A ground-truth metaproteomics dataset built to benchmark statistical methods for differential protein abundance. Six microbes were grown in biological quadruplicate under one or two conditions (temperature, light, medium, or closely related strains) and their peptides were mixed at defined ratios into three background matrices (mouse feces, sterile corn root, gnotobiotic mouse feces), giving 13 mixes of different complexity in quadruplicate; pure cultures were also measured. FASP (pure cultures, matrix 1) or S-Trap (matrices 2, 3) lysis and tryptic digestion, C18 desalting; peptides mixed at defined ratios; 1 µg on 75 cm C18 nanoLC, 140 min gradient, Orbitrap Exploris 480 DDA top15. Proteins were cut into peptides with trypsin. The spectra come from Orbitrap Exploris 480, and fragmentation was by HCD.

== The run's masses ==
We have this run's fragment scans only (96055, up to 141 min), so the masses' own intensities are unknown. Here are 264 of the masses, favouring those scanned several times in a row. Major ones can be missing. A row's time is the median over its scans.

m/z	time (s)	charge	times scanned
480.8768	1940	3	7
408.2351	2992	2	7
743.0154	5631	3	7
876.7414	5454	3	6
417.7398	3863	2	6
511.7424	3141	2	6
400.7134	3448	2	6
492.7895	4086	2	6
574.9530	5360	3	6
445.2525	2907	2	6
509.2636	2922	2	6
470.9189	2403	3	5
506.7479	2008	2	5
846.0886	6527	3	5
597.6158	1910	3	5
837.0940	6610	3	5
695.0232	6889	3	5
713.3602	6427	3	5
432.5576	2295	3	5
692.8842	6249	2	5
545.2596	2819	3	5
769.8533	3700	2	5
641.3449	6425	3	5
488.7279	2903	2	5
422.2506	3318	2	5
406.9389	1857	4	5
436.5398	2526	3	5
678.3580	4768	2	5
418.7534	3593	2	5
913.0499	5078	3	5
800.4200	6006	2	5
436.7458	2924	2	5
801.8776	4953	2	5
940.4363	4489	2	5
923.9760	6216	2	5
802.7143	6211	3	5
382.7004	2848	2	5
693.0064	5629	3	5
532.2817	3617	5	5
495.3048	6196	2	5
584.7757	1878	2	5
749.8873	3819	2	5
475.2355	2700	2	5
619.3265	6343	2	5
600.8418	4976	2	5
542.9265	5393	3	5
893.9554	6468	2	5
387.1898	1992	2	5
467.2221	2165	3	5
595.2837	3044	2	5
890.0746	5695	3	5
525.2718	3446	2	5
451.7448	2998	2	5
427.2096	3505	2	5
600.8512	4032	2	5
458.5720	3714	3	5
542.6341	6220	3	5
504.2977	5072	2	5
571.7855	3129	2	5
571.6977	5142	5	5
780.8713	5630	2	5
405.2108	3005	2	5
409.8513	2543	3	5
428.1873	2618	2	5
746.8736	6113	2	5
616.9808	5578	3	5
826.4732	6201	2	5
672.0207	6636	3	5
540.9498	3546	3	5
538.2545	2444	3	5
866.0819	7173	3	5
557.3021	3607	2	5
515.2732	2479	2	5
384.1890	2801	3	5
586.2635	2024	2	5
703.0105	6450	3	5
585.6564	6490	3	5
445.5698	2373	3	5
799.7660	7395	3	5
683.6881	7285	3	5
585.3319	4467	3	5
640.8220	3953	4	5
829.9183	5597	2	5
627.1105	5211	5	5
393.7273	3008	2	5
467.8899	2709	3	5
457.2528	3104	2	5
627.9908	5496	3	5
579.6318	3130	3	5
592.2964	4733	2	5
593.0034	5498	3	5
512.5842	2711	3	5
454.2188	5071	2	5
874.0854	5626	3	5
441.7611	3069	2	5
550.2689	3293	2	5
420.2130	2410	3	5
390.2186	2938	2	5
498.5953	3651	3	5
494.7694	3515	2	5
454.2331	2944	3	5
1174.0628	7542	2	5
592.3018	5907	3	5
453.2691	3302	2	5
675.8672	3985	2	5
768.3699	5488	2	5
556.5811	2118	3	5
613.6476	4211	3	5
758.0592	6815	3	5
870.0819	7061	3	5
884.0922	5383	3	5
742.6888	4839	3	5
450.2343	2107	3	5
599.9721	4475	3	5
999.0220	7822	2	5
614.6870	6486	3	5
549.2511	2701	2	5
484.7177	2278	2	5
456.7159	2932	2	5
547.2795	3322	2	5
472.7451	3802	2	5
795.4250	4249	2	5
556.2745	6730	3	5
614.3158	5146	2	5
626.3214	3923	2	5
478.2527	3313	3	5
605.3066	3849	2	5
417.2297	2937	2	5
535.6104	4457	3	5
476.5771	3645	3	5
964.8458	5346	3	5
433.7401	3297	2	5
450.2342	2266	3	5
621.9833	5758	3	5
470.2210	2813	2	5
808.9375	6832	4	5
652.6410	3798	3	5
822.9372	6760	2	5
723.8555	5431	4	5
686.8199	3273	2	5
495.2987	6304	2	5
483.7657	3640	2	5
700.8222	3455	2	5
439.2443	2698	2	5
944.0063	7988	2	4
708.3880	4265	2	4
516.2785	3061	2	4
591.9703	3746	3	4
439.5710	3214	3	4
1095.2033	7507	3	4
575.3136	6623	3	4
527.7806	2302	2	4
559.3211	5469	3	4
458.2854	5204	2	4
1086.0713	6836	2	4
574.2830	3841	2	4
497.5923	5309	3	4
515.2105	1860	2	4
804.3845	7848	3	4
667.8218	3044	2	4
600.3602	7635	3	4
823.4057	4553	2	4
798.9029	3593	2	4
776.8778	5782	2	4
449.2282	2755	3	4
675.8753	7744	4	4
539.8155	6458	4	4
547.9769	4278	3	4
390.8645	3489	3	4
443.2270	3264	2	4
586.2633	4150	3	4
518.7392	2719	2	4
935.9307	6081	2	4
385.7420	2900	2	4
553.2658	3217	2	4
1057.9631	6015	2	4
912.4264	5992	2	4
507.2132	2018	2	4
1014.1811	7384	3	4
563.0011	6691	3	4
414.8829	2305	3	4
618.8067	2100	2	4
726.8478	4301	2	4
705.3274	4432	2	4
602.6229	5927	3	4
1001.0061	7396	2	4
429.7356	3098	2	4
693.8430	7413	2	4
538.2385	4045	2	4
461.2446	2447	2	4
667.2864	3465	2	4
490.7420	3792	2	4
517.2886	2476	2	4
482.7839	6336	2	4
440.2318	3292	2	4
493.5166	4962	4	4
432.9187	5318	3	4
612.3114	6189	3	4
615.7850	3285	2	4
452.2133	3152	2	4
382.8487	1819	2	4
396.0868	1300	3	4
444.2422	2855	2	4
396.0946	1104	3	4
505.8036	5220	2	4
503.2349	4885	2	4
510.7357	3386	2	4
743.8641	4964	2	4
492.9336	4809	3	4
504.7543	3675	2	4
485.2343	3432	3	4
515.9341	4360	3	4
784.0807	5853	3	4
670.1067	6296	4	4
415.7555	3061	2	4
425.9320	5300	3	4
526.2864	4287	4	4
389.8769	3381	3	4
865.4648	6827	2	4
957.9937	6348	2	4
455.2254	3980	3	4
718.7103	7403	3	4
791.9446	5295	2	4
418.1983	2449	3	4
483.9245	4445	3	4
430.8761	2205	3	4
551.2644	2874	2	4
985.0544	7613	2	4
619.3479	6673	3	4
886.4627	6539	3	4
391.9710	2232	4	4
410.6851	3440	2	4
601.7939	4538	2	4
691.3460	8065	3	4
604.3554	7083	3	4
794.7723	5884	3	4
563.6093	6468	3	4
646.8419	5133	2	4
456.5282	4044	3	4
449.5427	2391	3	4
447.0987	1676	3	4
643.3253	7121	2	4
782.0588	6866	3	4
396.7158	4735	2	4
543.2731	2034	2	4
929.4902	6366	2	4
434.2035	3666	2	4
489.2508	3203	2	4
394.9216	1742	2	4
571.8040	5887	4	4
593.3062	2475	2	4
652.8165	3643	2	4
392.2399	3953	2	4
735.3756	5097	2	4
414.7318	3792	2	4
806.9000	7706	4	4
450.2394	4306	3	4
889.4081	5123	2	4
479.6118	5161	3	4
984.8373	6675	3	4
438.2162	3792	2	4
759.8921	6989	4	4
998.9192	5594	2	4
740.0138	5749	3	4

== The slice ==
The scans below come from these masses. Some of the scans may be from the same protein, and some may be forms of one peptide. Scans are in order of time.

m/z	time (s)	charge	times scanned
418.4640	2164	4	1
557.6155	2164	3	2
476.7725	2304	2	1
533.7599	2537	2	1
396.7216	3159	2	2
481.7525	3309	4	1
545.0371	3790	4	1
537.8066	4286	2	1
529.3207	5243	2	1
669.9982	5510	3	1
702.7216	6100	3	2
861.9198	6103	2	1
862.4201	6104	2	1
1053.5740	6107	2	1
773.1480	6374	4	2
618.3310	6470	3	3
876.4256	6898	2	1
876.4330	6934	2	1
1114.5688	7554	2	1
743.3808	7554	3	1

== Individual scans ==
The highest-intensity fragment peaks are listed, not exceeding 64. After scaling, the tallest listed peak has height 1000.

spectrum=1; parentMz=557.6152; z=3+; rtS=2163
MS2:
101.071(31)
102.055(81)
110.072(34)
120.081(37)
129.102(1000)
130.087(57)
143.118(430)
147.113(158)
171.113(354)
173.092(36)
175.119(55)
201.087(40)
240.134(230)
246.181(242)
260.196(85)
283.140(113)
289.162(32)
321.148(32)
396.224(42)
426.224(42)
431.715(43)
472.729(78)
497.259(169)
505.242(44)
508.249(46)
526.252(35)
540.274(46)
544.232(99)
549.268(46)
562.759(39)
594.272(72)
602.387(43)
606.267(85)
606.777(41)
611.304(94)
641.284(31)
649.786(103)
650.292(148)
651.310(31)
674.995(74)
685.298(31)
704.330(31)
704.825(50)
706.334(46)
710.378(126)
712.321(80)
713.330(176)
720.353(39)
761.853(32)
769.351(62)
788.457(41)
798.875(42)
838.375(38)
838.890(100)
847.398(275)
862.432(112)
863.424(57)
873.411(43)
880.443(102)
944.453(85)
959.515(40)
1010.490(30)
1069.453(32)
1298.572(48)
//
Peak identities:
147.113: y(1) +K
246.181: y(2) +V
602.387: y(5) +IKD
788.457: y(7) +GE
959.515: y(9) +GN
544.232: b(4)
641.284: b(5) +P
321.148: b(5)^2
712.321: b(6) +A
769.351: b(7) +G
1069.453: b(10) +NGE
713.330: b(13)^2 +IKD
129.102: y(1)-H2O
130.087: y(1)-NH3
704.330: b(13)-H2O^2
704.825: b(13)-NH3^2
102.055: a(1)
Suggested sequence: EREEPAGNGEIKDVK [secure, 99%]
Source protein: Beta-(1-->2)glucan export ATP-binding/permease protein NdvA (ndvA, Q1MAB5, Rhizobium johnstonii)

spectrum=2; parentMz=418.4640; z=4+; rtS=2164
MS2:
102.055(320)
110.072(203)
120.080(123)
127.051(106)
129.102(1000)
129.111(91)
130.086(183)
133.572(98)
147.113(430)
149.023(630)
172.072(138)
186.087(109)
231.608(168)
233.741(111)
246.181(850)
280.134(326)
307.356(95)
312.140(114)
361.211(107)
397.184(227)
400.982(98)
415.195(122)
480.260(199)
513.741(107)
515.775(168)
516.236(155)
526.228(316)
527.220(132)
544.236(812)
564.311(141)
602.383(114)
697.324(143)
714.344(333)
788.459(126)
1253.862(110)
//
Same neutral mass as scan 1, at another charge and at about the same time. Recurring here: that scan's b(4), y(1), y(2), y(5) and y(7).
Peak identities:
147.113: y(1) +K
246.181: y(2) +V
361.211: y(3) +D
602.383: y(5) +IK
788.459: y(7) +GE
480.260: y(9)^2 +GN
515.775: y(10)^2 +A
564.311: y(11)^2 +P
415.195: b(3) +ERE
544.236: b(4) +E
129.102: y(1)-H2O
130.086: y(1)-NH3
397.184: b(3)-H2O
526.228: b(4)-H2O
527.220: b(4)-NH3
312.140: b(5)-H2O^2
102.055: a(1)
172.072: int. GN
Suggested sequence: EREEPAGNGEIKDVK [secure, 99%]
Source protein: Beta-(1-->2)glucan export ATP-binding/permease protein NdvA (ndvA, Q1MAB5, Rhizobium johnstonii)

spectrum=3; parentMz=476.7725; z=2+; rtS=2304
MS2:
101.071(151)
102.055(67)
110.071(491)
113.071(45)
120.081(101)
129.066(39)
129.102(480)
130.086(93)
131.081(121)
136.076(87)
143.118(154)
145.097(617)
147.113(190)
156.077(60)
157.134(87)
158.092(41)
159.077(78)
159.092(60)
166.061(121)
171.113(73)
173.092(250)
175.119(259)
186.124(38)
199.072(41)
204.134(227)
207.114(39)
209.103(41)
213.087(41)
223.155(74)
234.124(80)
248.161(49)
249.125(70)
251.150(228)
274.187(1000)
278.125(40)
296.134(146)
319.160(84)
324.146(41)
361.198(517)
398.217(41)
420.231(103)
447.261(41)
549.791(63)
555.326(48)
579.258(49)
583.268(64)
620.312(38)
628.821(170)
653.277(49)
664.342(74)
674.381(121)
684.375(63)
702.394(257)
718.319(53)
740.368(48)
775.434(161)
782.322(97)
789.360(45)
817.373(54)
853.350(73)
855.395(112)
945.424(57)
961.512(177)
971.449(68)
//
Peak identities:
147.113: y(1) +K
248.161: y(2) +T
555.326: y(5) +IGH
702.394: y(6) +F
420.231: y(7)^2 +H
251.150: b(2) +LH
398.217: b(3) +F
129.102: y(1)-H2O
130.086: y(1)-NH3
684.375: y(6)-H2O
223.155: a(2)
278.125: int. GHT-H2O
296.134: int. GHT
110.071: imm H
120.081: imm F
Suggested sequence: LHFIGHTK [secure, 99%]
Source protein: Inositol-1-monophosphatase (RL2621, Q1MG14, Rhizobium johnstonii)
Probably co-isolated: TASAHWTGGLKDGK (3+), giving b(2) 173.092, y(2) 204.134, y(3) 319.160, y(7) 674.381, y(8) 775.434, y(9) 961.512

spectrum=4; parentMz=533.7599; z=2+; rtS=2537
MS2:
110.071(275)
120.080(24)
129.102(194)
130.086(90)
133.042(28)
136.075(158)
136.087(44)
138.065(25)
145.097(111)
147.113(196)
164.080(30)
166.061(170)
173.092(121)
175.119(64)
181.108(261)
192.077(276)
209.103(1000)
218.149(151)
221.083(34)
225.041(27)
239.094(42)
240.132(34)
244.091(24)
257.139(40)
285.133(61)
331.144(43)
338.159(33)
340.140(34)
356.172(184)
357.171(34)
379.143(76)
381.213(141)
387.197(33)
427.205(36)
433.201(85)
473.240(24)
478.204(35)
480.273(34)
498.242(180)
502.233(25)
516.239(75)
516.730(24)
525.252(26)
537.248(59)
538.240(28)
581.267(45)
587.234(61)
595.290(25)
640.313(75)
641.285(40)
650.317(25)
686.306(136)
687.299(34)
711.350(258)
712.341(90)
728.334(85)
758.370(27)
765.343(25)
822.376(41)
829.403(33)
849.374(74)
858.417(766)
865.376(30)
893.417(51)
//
Peak identities:
147.113: y(1) +K
218.149: y(2) +A
381.213: y(3) +Y
640.313: y(5) +C(+57.02)V
711.350: y(6) +A
858.417: y(7) +F
498.242: y(8)^2 +H
209.103: b(2) +AH
356.172: b(3) +F
427.205: b(4) +A
587.234: b(5) +C(+57.02)
686.306: b(6) +V
849.374: b(7) +Y
129.102: y(1)-H2O
130.086: y(1)-NH3
338.159: b(3)-H2O
181.108: a(2)
525.252: p-NH3^2
257.139: int. HF-CO
285.133: int. HF
331.144: int. AC(+57.02)V
379.143: int. FAC(+57.02)
110.071: imm H
120.080: imm F
133.042: imm C(cam)
136.075: imm Y
Suggested sequence: AHFAC(+57.02)VYAK [probable, 90%]

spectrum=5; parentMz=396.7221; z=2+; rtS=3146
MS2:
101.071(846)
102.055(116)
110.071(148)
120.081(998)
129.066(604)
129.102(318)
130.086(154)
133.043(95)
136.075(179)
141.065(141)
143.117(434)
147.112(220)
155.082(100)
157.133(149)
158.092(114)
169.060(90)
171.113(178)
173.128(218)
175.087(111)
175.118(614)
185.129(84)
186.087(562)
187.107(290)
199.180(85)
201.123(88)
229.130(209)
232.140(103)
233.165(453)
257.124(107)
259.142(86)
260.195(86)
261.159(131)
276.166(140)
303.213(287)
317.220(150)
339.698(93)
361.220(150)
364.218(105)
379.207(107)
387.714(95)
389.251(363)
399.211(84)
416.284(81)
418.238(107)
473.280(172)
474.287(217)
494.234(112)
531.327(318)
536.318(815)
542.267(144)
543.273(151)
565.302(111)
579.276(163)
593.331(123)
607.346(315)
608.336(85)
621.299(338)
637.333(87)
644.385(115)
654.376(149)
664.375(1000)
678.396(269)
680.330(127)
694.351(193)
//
Peak identities:
175.118: y(1) +R
276.166: y(2) +T
389.251: y(3) +L
536.318: y(4) +F
664.375: y(6) +GA
129.066: b(2) +GA
186.087: b(3) +G
257.124: b(4) +A
259.142: y(2)-NH3
101.071: a(2)
158.092: a(3)
229.130: a(4)
387.714: p-H2O^2
233.165: int. FL-CO
261.159: int. FL
120.081: imm F
Suggested sequence: GAGAFLTR [secure, 99%]
Source protein: Inositol-1-monophosphatase (RL2621, Q1MG14, Rhizobium johnstonii)

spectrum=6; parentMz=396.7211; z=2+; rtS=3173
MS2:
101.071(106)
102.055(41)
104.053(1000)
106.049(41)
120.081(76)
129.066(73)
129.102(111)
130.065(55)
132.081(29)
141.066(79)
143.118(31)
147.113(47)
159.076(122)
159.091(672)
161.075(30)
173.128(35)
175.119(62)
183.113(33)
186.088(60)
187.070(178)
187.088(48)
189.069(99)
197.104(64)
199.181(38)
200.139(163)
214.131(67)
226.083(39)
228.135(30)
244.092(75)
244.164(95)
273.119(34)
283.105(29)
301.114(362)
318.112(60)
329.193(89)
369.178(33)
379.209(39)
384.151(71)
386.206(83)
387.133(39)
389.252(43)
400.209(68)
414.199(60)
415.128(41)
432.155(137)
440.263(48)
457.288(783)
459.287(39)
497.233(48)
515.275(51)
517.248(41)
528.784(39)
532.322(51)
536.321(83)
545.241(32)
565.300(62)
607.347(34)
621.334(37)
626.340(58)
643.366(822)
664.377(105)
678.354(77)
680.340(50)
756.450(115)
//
The same precursor as scan 5 and at about the same time. The peaks in common include that scan's b(2), b(3), y(1), y(3), y(4) and y(6).
Peak identities:
175.119: y(1) +R
389.252: y(3) +LT
536.321: y(4) +F
664.377: y(6) +GA
129.066: b(2) +GA
186.088: b(3) +G
101.071: a(2)
120.081: imm F
Suggested sequence: GAGAFLTR [probable, 90%]
Source protein: Inositol-1-monophosphatase (RL2621, Q1MG14, Rhizobium johnstonii)
Probably co-isolated: MGENIWGRPK (3+), giving y(1) 147.113, b(2) 189.069, y(2) 244.164, b(3) 318.112, b(4) 432.155, y(4) 457.288, b(5) 545.241, y(5) 643.366, y(6) 756.450

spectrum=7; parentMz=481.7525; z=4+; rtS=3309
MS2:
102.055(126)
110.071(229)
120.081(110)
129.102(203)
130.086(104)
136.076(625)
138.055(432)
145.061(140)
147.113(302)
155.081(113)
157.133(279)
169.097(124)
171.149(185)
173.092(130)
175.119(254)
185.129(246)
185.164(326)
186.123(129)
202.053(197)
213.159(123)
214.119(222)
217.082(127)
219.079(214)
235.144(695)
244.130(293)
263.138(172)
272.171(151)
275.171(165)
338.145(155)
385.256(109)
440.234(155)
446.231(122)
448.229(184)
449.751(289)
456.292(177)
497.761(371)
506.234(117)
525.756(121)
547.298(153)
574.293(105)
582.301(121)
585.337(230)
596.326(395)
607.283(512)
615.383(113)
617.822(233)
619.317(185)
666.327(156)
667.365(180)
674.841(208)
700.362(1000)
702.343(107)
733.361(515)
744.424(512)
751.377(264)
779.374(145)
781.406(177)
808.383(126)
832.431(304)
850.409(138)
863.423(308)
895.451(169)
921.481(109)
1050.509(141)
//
Peak identities: none made
Suggested sequence: unknown

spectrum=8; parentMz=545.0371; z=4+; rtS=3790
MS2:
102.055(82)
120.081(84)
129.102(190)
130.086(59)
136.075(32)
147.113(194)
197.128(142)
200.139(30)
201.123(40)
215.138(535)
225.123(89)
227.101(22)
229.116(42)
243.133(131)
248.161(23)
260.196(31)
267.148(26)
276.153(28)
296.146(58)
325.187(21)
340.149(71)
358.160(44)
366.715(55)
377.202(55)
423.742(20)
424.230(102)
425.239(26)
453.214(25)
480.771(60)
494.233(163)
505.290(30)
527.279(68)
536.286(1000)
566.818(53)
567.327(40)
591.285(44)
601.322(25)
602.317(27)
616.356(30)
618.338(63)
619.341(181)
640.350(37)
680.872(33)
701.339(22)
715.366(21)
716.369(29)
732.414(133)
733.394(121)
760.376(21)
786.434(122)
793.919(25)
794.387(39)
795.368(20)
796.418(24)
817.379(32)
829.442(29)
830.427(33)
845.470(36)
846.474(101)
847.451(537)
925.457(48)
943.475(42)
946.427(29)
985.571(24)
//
Peak identities:
147.113: y(1) +K
260.196: y(2) +L
786.434: y(7)
985.571: y(9) +AK
566.818: y(10)^2 +F
616.356: y(11)^2 +V
680.872: y(12)^2 +E
793.919: y(14)^2 +PE
494.233: b(5)
591.285: b(6) +P
296.146: b(6)^2
817.379: b(8) +PE
946.427: b(9) +E
129.102: y(1)-H2O
130.086: y(1)-NH3
102.055: imm E
120.081: imm F
Suggested sequence: VHEAGPPEEVFAKPQTAELK [probable, 90%]
Source protein: ATP-binding component of ABC transporter (pRL120081, Q1M522, Rhizobium johnstonii)

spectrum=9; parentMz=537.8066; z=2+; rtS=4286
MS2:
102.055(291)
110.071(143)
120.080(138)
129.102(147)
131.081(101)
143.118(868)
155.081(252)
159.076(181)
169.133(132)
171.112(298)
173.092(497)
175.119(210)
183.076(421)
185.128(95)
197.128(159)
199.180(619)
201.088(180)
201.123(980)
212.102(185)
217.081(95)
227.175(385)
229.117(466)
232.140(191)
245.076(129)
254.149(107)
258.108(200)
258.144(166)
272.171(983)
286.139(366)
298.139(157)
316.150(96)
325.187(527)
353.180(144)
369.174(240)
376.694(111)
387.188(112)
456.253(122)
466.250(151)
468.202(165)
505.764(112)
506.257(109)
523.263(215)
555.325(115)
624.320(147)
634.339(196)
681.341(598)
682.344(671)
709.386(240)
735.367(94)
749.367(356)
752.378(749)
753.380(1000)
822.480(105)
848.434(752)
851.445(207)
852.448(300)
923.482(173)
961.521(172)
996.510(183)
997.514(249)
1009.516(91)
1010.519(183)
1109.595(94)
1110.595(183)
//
Peak identities:
634.339: y(6)
749.367: y(7) +D
848.434: y(8) +V
961.521: y(9) +L
227.175: b(2) +IL
129.102: y(1)-H2O
199.180: a(2)
Suggested sequence: ILVDGTDITK [probable, 85%]; else something unlisted [outside chance, 15%]
Source protein: Beta-(1-->2)glucan export ATP-binding/permease protein NdvA (ndvA, Q1MAB5, Rhizobium johnstonii)
Probably co-isolated: EAGIDLSAVAGTGPHGR (3+), giving y(1) 175.119, b(2) 201.088, y(2) 232.140, b(3) 258.108, y(4) 466.250, y(6) 624.320, y(7) 681.341, y(8) 752.378, y(9) 851.445, y(11) 1009.516

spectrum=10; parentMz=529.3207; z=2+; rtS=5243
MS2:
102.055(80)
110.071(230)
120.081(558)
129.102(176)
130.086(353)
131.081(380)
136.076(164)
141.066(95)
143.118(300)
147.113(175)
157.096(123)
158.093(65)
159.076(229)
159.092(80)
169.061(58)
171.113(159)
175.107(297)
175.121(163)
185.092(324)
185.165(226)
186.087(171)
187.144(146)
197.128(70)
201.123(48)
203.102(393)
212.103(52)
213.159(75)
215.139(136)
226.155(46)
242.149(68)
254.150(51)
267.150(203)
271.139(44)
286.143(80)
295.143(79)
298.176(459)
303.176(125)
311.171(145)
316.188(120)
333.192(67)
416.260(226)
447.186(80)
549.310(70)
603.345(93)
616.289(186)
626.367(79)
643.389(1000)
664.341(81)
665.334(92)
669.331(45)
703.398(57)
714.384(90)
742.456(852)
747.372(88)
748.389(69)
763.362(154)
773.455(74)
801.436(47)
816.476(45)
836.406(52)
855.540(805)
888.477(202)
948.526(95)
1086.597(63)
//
Peak identities:
175.121: y(1) +R
303.176: y(2) +Q
416.260: y(3) +L
643.389: y(5) +NL
742.456: y(6) +V
855.540: y(7) +L
203.102: b(2) +TT
316.188: b(3) +L
158.093: y(1)-NH3
626.367: y(5)-NH3
185.092: b(2)-H2O
298.176: b(3)-H2O
175.107: a(2)
185.165: int. LV-CO
187.144: int. TL-CO
197.128: int. TL-H2O
213.159: int. LV
215.139: int. TL
242.149: int. LQ
Suggested sequence: TTLVNLLQR [secure, 99%]
Source protein: Beta-(1-->2)glucan export ATP-binding/permease protein NdvA (ndvA, Q1MAB5, Rhizobium johnstonii)

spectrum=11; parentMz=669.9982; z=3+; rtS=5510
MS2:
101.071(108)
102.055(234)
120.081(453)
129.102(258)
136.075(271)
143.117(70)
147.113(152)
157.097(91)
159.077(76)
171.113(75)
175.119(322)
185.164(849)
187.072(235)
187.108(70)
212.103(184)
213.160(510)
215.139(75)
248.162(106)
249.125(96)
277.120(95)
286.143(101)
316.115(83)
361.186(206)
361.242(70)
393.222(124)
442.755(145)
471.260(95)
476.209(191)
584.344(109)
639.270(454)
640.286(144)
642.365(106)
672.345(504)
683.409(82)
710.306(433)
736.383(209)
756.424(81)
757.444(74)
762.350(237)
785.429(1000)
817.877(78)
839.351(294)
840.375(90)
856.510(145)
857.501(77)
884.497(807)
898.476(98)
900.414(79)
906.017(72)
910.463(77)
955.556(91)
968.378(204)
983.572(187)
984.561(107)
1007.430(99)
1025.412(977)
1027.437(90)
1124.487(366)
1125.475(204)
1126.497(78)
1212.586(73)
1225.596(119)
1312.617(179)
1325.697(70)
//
Peak identities:
175.119: y(1) +R
361.186: y(3) +AD
476.209: y(4) +D
639.270: y(5) +Y
710.306: y(6) +A
839.351: y(7) +E
968.378: y(8) +E
1025.412: y(9) +G
1124.487: y(10) +V
672.345: b(6)
785.429: b(7) +L
393.222: b(7)^2
884.497: b(8) +V
442.755: b(8)^2
983.572: b(9) +V
102.055: a(1)
129.102: int. VG-CO
157.097: int. VG
159.077: int. GE-CO
185.164: int. LV-CO
187.072: int. GE
213.160: int. LV
316.115: int. GEE
120.081: imm F
136.075: imm Y
Suggested sequence: ERFPAALVVGEEAYDADR [secure, 99%]
Source protein: Inositol-1-monophosphatase (RL2621, Q1MG14, Rhizobium johnstonii)

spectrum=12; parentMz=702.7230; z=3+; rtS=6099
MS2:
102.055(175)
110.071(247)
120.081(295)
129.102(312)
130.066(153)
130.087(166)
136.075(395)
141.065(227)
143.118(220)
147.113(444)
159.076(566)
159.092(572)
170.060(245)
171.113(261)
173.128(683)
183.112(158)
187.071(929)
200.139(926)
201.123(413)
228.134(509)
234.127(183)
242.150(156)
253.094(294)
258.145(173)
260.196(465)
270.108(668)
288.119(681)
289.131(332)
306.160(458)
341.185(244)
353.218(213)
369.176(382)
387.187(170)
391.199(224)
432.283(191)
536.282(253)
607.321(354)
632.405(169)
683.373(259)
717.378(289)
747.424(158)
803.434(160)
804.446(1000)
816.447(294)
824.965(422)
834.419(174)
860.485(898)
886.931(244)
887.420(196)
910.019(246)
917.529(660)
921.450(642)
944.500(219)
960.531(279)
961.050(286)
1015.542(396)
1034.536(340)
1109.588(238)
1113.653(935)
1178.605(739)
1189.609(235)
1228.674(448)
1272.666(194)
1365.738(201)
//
Peak identities:
147.113: y(1) +K
260.196: y(2) +I
432.283: y(4) +TA
747.424: y(7) +DTV
804.446: y(8) +G
917.529: y(9) +L
1113.653: y(11) +PV
1228.674: y(12) +D
1365.738: y(13) +H
683.373: y(13)^2
824.965: y(16)^2 +GII
860.485: y(17)^2 +A
910.019: y(18)^2 +V
187.071: b(2) +GE
288.119: b(3) +T
387.187: b(4) +V
129.102: y(1)-H2O
130.087: y(1)-NH3
816.447: y(16)-NH3^2
270.108: b(3)-H2O
369.176: b(4)-H2O
159.076: a(2)
143.118: int. VA-CO
171.113: int. VA
173.128: int. TV-CO
183.112: int. TV-H2O
201.123: int. TV
242.150: int. AGI
253.094: int. HD
102.055: imm E
110.071: imm H
Suggested sequence: GETVAGIIHDPVLGDTVTAIK [favoured, 65%]; else GETVAGIIHDPVLGDTVTALK [outside chance, 35%]
Source protein: Inositol-1-monophosphatase (RL2621, Q1MG14, Rhizobium johnstonii)
Probably co-isolated: NIYAQVIDDVAGK (2+), giving b(2) 228.134, b(3) 391.199, y(7) 717.378, y(9) 944.500, y(10) 1015.542, y(11) 1178.605

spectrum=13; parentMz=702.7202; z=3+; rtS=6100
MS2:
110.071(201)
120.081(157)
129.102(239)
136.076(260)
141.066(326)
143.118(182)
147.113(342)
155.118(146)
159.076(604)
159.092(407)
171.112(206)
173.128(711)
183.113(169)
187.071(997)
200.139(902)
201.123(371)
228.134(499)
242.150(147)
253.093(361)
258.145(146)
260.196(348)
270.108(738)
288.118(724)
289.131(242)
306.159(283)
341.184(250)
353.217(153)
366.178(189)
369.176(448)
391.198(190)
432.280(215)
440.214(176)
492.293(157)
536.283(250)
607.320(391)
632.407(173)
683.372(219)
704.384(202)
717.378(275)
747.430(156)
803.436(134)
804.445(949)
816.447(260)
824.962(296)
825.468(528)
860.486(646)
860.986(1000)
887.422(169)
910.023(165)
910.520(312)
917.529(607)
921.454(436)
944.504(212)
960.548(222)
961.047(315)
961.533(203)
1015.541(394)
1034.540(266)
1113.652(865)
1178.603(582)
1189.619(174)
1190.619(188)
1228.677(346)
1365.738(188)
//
Peak identities:
147.113: y(1) +K
260.196: y(2) +I
432.280: y(4) +TA
747.430: y(7) +DTV
804.445: y(8) +G
917.529: y(9) +L
1113.652: y(11) +PV
1228.677: y(12) +D
1365.738: y(13) +H
683.372: y(13)^2
824.962: y(16)^2 +GII
860.486: y(17)^2 +A
910.023: y(18)^2 +V
960.548: y(19)^2 +T
187.071: b(2) +GE
288.118: b(3) +T
1189.619: b(12)
129.102: y(1)-H2O
816.447: y(16)-NH3^2
270.108: b(3)-H2O
369.176: b(4)-H2O
440.214: b(5)-H2O
159.076: a(2)
143.118: int. VA-CO
171.112: int. VA
173.128: int. TV-CO
183.113: int. TV-H2O
201.123: int. TV
242.150: int. AGI
253.093: int. HD
366.178: int. IHD
110.071: imm H
825.468: y(16)^2+i
860.986: y(17)^2+i
910.520: y(18)^2+i
961.047: y(19)^2+i
1190.619: b(12)+i
Suggested sequence: GETVAGIIHDPVLGDTVTAIK [favoured, 65%]; else GETVAGIIHDPVLGDTVTALK [outside chance, 35%]
Source protein: Inositol-1-monophosphatase (RL2621, Q1MG14, Rhizobium johnstonii)
Probably co-isolated: NIYAQVIDDVAGK (2+), giving b(2) 228.134, b(3) 391.198, y(7) 717.378, y(9) 944.504, y(10) 1015.541, y(11) 1178.603

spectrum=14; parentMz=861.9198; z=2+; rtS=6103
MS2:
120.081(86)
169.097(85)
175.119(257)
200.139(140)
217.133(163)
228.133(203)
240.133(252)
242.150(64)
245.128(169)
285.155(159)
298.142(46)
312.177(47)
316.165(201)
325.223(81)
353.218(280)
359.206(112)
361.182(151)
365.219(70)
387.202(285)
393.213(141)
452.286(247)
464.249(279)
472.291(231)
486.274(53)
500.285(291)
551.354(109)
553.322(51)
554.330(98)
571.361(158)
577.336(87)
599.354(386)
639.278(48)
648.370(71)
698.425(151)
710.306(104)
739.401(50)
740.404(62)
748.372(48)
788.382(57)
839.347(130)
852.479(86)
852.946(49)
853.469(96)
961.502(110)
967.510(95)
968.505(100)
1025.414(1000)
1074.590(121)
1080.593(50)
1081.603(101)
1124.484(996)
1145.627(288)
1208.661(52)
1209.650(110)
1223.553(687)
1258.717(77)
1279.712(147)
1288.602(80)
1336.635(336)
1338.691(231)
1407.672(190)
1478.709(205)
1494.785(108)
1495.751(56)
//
Relative to scan 11, this peptide measures about 285.15 Da lighter. Shared peaks include that scan's y(1), y(3), y(5), y(6), y(7), y(9) and y(10). Moved by the same mass: scan 11's b(6) to 387.202 (b(4) here), b(7) to 500.285 (b(5) here), b(8) to 599.354 (b(6) here), b(9) to 698.425 (b(7) here).
Peak identities:
175.119: y(1) +R
361.182: y(3) +AD
639.278: y(5) +YD
710.306: y(6) +A
839.347: y(7) +E
1025.414: y(9) +GE
1124.484: y(10) +V
1223.553: y(11) +V
1336.635: y(12) +L
1407.672: y(13) +A
1478.709: y(14) +A
788.382: y(15)^2 +P
245.128: b(2) +FP
316.165: b(3) +A
387.202: b(4) +A
500.285: b(5) +L
599.354: b(6) +V
698.425: b(7) +V
217.133: a(2)
359.206: a(4)
472.291: a(5)
571.361: a(6)
169.097: int. PA
240.133: int. PAA
353.218: int. PAAL
452.286: int. PAALV
551.354: int. PAALVV
120.081: imm F
Suggested sequence: FPAALVVGEEAYDADR [secure, 99%]
Source protein: Inositol-1-monophosphatase (RL2621, Q1MG14, Rhizobium johnstonii)
Probably co-isolated: NLGVEQIDLWQLHR (2+), giving b(2) 228.133, b(3) 285.155, y(2) 312.177, y(4) 553.322, y(5) 739.401, y(6) 852.479, y(7) 967.510, y(8) 1080.593

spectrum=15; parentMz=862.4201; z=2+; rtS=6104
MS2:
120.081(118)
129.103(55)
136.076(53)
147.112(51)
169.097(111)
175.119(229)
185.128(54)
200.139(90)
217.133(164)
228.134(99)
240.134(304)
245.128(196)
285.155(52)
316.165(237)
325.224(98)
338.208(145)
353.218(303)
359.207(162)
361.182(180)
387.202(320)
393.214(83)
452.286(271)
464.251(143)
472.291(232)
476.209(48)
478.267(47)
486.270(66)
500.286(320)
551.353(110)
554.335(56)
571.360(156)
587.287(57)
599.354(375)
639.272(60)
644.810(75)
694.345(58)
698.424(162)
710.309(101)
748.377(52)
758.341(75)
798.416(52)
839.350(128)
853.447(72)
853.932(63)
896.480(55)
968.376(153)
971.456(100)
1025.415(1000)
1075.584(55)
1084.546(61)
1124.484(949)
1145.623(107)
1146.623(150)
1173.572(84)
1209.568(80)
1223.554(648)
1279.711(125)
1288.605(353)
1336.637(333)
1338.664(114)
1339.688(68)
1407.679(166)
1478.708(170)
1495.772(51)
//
Peak identities:
175.119: y(1) +R
361.182: y(3) +AD
476.209: y(4) +D
639.272: y(5) +Y
710.309: y(6) +A
839.350: y(7) +E
1025.415: y(9) +GE
1124.484: y(10) +V
1223.554: y(11) +V
1336.637: y(12) +L
1407.679: y(13) +A
1478.708: y(14) +A
245.128: b(2) +FP
316.165: b(3) +A
387.202: b(4) +A
500.286: b(5) +L
599.354: b(6) +V
698.424: b(7) +V
217.133: a(2)
359.207: a(4)
472.291: a(5)
571.360: a(6)
169.097: int. PA
185.128: int. AL
240.134: int. PAA
353.218: int. PAAL
452.286: int. PAALV
551.353: int. PAALVV
120.081: imm F
136.076: imm Y
Suggested sequence: FPAALVVGEEAYDADR at M+1 [secure, 99%]
Source protein: Inositol-1-monophosphatase (RL2621, Q1MG14, Rhizobium johnstonii)

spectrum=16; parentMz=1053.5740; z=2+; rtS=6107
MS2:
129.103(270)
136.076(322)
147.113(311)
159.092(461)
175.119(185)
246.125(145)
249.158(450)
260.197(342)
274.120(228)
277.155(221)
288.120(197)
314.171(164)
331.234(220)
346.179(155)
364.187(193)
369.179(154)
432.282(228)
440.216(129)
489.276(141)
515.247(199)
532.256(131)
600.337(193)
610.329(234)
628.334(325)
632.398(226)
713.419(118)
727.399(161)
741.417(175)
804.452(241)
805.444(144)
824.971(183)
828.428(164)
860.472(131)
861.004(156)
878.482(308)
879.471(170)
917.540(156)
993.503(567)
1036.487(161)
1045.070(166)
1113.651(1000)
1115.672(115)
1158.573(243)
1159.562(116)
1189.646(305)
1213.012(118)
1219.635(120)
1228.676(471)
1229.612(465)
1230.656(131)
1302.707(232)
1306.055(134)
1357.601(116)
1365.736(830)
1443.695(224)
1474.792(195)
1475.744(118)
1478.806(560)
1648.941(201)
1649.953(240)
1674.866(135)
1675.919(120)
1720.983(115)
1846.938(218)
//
Peak identities:
147.113: y(1) +K
260.197: y(2) +I
331.234: y(3) +A
432.282: y(4) +T
632.398: y(6) +TV
804.452: y(8) +GD
917.540: y(9) +L
1113.651: y(11) +PV
1228.676: y(12) +D
1365.736: y(13) +H
1478.806: y(14) +I
1648.941: y(16) +GI
824.971: y(16)^2
860.472: y(17)^2 +A
288.120: b(3) +GET
515.247: b(6) +VAG
628.334: b(7) +I
741.417: b(8) +I
878.482: b(9) +H
993.503: b(10) +D
1302.707: b(13) +PVL
1674.866: b(17)
1846.938: b(19) +TA
129.103: y(1)-H2O
369.179: b(4)-H2O
440.216: b(5)-H2O
610.329: b(7)-H2O
879.471: b(18)-H2O^2
600.337: a(7)
713.419: a(8)
1045.070: p-NH3^2
1649.953: y(16)+i
Suggested sequence: GETVAGIIHDPVLGDTVTAIK [favoured, 65%]; else GETVAGIIHDPVLGDTVTALK [outside chance, 35%]
Source protein: Inositol-1-monophosphatase (RL2621, Q1MG14, Rhizobium johnstonii)

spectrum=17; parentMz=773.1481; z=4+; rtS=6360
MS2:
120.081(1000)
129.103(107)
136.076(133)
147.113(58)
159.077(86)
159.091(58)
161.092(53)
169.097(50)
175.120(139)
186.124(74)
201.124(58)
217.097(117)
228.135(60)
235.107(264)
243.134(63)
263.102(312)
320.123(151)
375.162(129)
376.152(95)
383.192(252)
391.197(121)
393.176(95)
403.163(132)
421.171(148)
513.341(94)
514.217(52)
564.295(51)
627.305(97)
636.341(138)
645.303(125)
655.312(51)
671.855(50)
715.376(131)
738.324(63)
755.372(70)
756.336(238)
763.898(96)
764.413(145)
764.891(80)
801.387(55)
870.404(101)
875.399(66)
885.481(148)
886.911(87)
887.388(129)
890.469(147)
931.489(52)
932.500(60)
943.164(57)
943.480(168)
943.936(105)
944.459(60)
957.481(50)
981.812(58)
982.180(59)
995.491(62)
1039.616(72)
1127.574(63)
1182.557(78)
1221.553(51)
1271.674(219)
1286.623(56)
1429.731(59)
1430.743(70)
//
Peak identities:
175.120: y(1) +R
931.489: y(7)
1271.674: y(10) +PDK
636.341: y(10)^2
671.855: y(11)^2 +A
1429.731: y(12) +S
715.376: y(12)^2
885.481: y(16)^2
890.469: y(24)^3
943.164: y(26)^3 +GT
263.102: b(2) +FD
320.123: b(3) +G
421.171: b(4) +T
1221.553: b(11)
403.163: b(4)-H2O
235.107: a(2)
393.176: a(4)
159.077: int. GT
169.097: int. AP
201.124: int. TV
228.135: int. GGI
120.081: imm F
136.076: imm Y
159.091: imm W
932.500: y(7)+i
1430.743: y(12)+i
Suggested sequence: FDGTPYRPGETVGGIISAPDKESWQLIR [probable, 90%]
Source protein: Inositol-1-monophosphatase (RL2621, Q1MG14, Rhizobium johnstonii)

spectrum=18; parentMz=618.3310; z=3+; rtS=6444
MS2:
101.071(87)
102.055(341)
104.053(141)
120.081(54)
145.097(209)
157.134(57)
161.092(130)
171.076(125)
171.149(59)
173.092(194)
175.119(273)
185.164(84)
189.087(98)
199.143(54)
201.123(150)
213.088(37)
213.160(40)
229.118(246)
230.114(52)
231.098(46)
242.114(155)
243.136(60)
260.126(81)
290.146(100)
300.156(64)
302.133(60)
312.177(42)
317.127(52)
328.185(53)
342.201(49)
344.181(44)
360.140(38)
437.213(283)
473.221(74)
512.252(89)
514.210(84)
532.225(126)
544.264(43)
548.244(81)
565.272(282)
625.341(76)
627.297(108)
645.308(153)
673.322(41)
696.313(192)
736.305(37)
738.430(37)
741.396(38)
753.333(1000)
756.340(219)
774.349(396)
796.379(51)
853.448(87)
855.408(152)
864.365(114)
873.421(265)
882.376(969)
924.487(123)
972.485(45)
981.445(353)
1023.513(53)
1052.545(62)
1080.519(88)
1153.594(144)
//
Peak identities:
175.119: y(1) +R
312.177: y(2) +H
512.252: y(4) +AE
625.341: y(5) +L
738.430: y(6) +L
853.448: y(7) +D
924.487: y(8) +A
1052.545: y(9) +Q
1153.594: y(10) +T
189.087: b(2) +TS
260.126: b(3) +A
171.076: b(2)-H2O
242.114: b(3)-H2O
161.092: a(2)
101.071: imm Q
102.055: imm E
Suggested sequence: TSAIDLVTQADLLAEHR [secure, 99%]
Source protein: Inositol-1-monophosphatase (RL2621, Q1MG14, Rhizobium johnstonii)
Probably co-isolated: TAETELEVVEGMQFDR (3+), giving b(2) 173.092, y(2) 290.146, b(3) 302.133, y(3) 437.213, b(5) 532.225, y(4) 565.272, b(6) 645.308, y(5) 696.313, y(6) 753.333, b(7) 774.349, b(8) 873.421, y(7) 882.376, b(9) 972.485, y(8) 981.445, y(9) 1080.519

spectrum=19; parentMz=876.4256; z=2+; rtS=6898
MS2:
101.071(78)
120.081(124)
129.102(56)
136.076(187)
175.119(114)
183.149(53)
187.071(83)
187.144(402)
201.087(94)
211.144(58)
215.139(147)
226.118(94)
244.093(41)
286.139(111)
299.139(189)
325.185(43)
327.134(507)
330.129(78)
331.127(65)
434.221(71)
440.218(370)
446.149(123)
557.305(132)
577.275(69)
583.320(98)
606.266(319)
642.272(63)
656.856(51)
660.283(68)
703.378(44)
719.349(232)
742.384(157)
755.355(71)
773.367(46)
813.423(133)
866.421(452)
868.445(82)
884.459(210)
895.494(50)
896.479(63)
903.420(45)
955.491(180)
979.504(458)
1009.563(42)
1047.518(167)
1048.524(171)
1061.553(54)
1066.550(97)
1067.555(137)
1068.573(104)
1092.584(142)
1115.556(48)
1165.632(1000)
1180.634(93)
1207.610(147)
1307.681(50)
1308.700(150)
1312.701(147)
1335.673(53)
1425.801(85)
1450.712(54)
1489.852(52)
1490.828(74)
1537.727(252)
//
Peak identities:
175.119: y(1) +R
434.221: y(3) +C(+57.02)V
606.266: y(5) +GD
719.349: y(6) +L
866.421: y(7) +F
979.504: y(8) +L
1092.584: y(9) +I
1207.610: y(10) +D
1335.673: y(11) +Q
1450.712: y(12) +D
1537.727: y(13) +S
215.139: b(2) +TI
660.283: b(6)
773.367: b(7) +I
642.272: b(6)-H2O
755.355: b(7)-H2O
868.445: b(8)-H2O
187.144: a(2)
286.139: int. LGD
331.127: int. SDQ
446.149: int. SDQD
101.071: imm Q
120.081: imm F
Suggested sequence: TISDQDILFLGDC(+57.02)VR [probable, 90%]
Source protein: Inositol-1-monophosphatase (RL2621, Q1MG14, Rhizobium johnstonii)

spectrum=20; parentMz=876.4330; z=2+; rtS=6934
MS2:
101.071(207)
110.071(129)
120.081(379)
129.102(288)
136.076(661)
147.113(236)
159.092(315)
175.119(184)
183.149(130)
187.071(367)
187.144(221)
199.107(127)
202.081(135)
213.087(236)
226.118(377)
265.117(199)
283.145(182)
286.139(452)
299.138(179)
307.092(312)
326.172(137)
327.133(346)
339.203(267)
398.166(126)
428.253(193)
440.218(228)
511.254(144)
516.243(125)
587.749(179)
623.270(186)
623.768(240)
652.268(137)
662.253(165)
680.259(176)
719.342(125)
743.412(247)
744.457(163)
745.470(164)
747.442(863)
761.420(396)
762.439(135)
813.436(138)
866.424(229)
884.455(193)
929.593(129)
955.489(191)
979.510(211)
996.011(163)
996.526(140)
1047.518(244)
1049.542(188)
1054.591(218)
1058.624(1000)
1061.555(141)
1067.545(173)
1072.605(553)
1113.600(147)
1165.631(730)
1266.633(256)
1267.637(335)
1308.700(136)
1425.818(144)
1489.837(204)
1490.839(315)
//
Same precursor as scan 19. Shared peaks include that scan's y(1), y(6), y(7) and y(8).
Peak identities:
175.119: y(1) +R
719.342: y(6)
866.424: y(7) +F
979.510: y(8) +L
187.144: a(2)
101.071: imm Q
120.081: imm F
Suggested sequence: TISDQDILFLGDC(+57.02)VR [probable, 90%]
Source protein: Inositol-1-monophosphatase (RL2621, Q1MG14, Rhizobium johnstonii)

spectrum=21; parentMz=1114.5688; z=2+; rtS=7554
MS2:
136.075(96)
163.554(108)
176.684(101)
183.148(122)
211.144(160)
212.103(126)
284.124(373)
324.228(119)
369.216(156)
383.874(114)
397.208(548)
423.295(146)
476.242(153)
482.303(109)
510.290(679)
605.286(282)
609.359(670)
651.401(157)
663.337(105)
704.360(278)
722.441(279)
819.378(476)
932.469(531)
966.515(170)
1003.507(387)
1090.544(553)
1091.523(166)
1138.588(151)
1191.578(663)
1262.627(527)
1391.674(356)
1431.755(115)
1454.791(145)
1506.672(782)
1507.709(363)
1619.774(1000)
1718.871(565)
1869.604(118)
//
Peak identities:
476.242: y(4)
605.286: y(5) +E
704.360: y(6) +V
819.378: y(7) +D
932.469: y(8) +L
1003.507: y(9) +A
1090.544: y(10) +S
1191.578: y(11) +T
1262.627: y(12) +A
1391.674: y(13) +E
1506.672: y(14) +D
1619.774: y(15) +L
1718.871: y(16) +V
284.124: b(3) +DAP
397.208: b(4) +I
510.290: b(5) +L
609.359: b(6) +V
722.441: b(7) +L
966.515: b(9) +DE
1138.588: b(11) +AT
183.148: int. PI-CO
211.144: int. PI
324.228: int. PIL
423.295: int. PILV
Suggested sequence: DAPILVLDEATSALDVETEAR [secure, 99%]
Source protein: Beta-(1-->2)glucan export ATP-binding/permease protein NdvA (ndvA, Q1MAB5, Rhizobium johnstonii)

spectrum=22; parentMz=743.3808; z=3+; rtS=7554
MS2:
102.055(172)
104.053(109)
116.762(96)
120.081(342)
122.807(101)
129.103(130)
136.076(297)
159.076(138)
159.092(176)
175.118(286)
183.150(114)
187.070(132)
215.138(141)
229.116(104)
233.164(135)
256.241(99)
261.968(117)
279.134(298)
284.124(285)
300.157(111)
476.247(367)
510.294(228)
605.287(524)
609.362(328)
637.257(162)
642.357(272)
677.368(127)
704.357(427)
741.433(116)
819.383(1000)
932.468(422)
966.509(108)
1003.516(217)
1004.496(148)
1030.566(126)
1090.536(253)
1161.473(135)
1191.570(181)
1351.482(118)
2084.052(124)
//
Same neutral mass as scan 21, at another charge and at about the same time. Recurring here: that scan's y(4), y(5), y(6), y(7), y(8), y(9), y(10) and y(11).
Peak identities:
175.118: y(1) +R
476.247: y(4) +TEA
605.287: y(5) +E
704.357: y(6) +V
819.383: y(7) +D
932.468: y(8) +L
1003.516: y(9) +A
1090.536: y(10) +S
1191.570: y(11) +T
187.070: b(2) +DA
284.124: b(3) +P
510.294: b(5) +IL
609.362: b(6) +V
966.509: b(9) +LDE
159.076: a(2)
300.157: int. ALD
102.055: imm E
Suggested sequence: DAPILVLDEATSALDVETEAR [secure, 99%]
Source protein: Beta-(1-->2)glucan export ATP-binding/permease protein NdvA (ndvA, Q1MAB5, Rhizobium johnstonii)

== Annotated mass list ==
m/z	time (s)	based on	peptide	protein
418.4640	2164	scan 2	EREEPAGNGEIKDVK	ndvA
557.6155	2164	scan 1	EREEPAGNGEIKDVK	ndvA
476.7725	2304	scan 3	LHFIGHTK	Inositol-1-monophosphatase (Q1MG14)
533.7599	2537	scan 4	AHFAC(+57.02)VYAK	-
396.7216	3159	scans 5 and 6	GAGAFLTR	Inositol-1-monophosphatase (Q1MG14)
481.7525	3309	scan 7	unknown	-
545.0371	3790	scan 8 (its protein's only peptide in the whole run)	VHEAGPPEEVFAKPQTAELK	ATP-binding component of ABC transporter (Q1M522) (rests on one peptide)
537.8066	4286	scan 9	ILVDGTDITK	ndvA
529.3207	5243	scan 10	TTLVNLLQR	ndvA
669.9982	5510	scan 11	ERFPAALVVGEEAYDADR	Inositol-1-monophosphatase (Q1MG14)
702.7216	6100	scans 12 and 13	GETVAGIIHDPVLGDTVTAIK (I or L uncertain)	Inositol-1-monophosphatase (Q1MG14)
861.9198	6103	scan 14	FPAALVVGEEAYDADR	Inositol-1-monophosphatase (Q1MG14)
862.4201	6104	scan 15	FPAALVVGEEAYDADR at M+1	Inositol-1-monophosphatase (Q1MG14)
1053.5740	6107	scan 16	GETVAGIIHDPVLGDTVTAIK (I or L uncertain)	Inositol-1-monophosphatase (Q1MG14)
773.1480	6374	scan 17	FDGTPYRPGETVGGIISAPDKESWQLIR	Inositol-1-monophosphatase (Q1MG14)
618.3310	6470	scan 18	TSAIDLVTQADLLAEHR	Inositol-1-monophosphatase (Q1MG14)
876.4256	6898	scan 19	TISDQDILFLGDC(+57.02)VR	Inositol-1-monophosphatase (Q1MG14)
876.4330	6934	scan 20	TISDQDILFLGDC(+57.02)VR	Inositol-1-monophosphatase (Q1MG14)
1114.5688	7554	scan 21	DAPILVLDEATSALDVETEAR	ndvA
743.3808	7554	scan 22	DAPILVLDEATSALDVETEAR	ndvA

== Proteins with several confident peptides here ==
- Scans 1, 2, 9, 10, 21 and 22: 4 peptides of Beta-(1-->2)glucan export ATP-binding/permease protein NdvA (ndvA, Q1MAB5, Rhizobium johnstonii). These scans cover residues 318-332, 375-383, 392-401 and 489-509 of its 587 residues.
- Scans 3, 5, 6, 11, 12, 13, 14, 15, 16, 17, 18, 19 and 20: 8 peptides of Inositol-1-monophosphatase (RL2621, Q1MG14, Rhizobium johnstonii). These scans cover residues 2-16, 39-55, 62-79, 120-148, 212-219 and 242-269 of its 275 residues.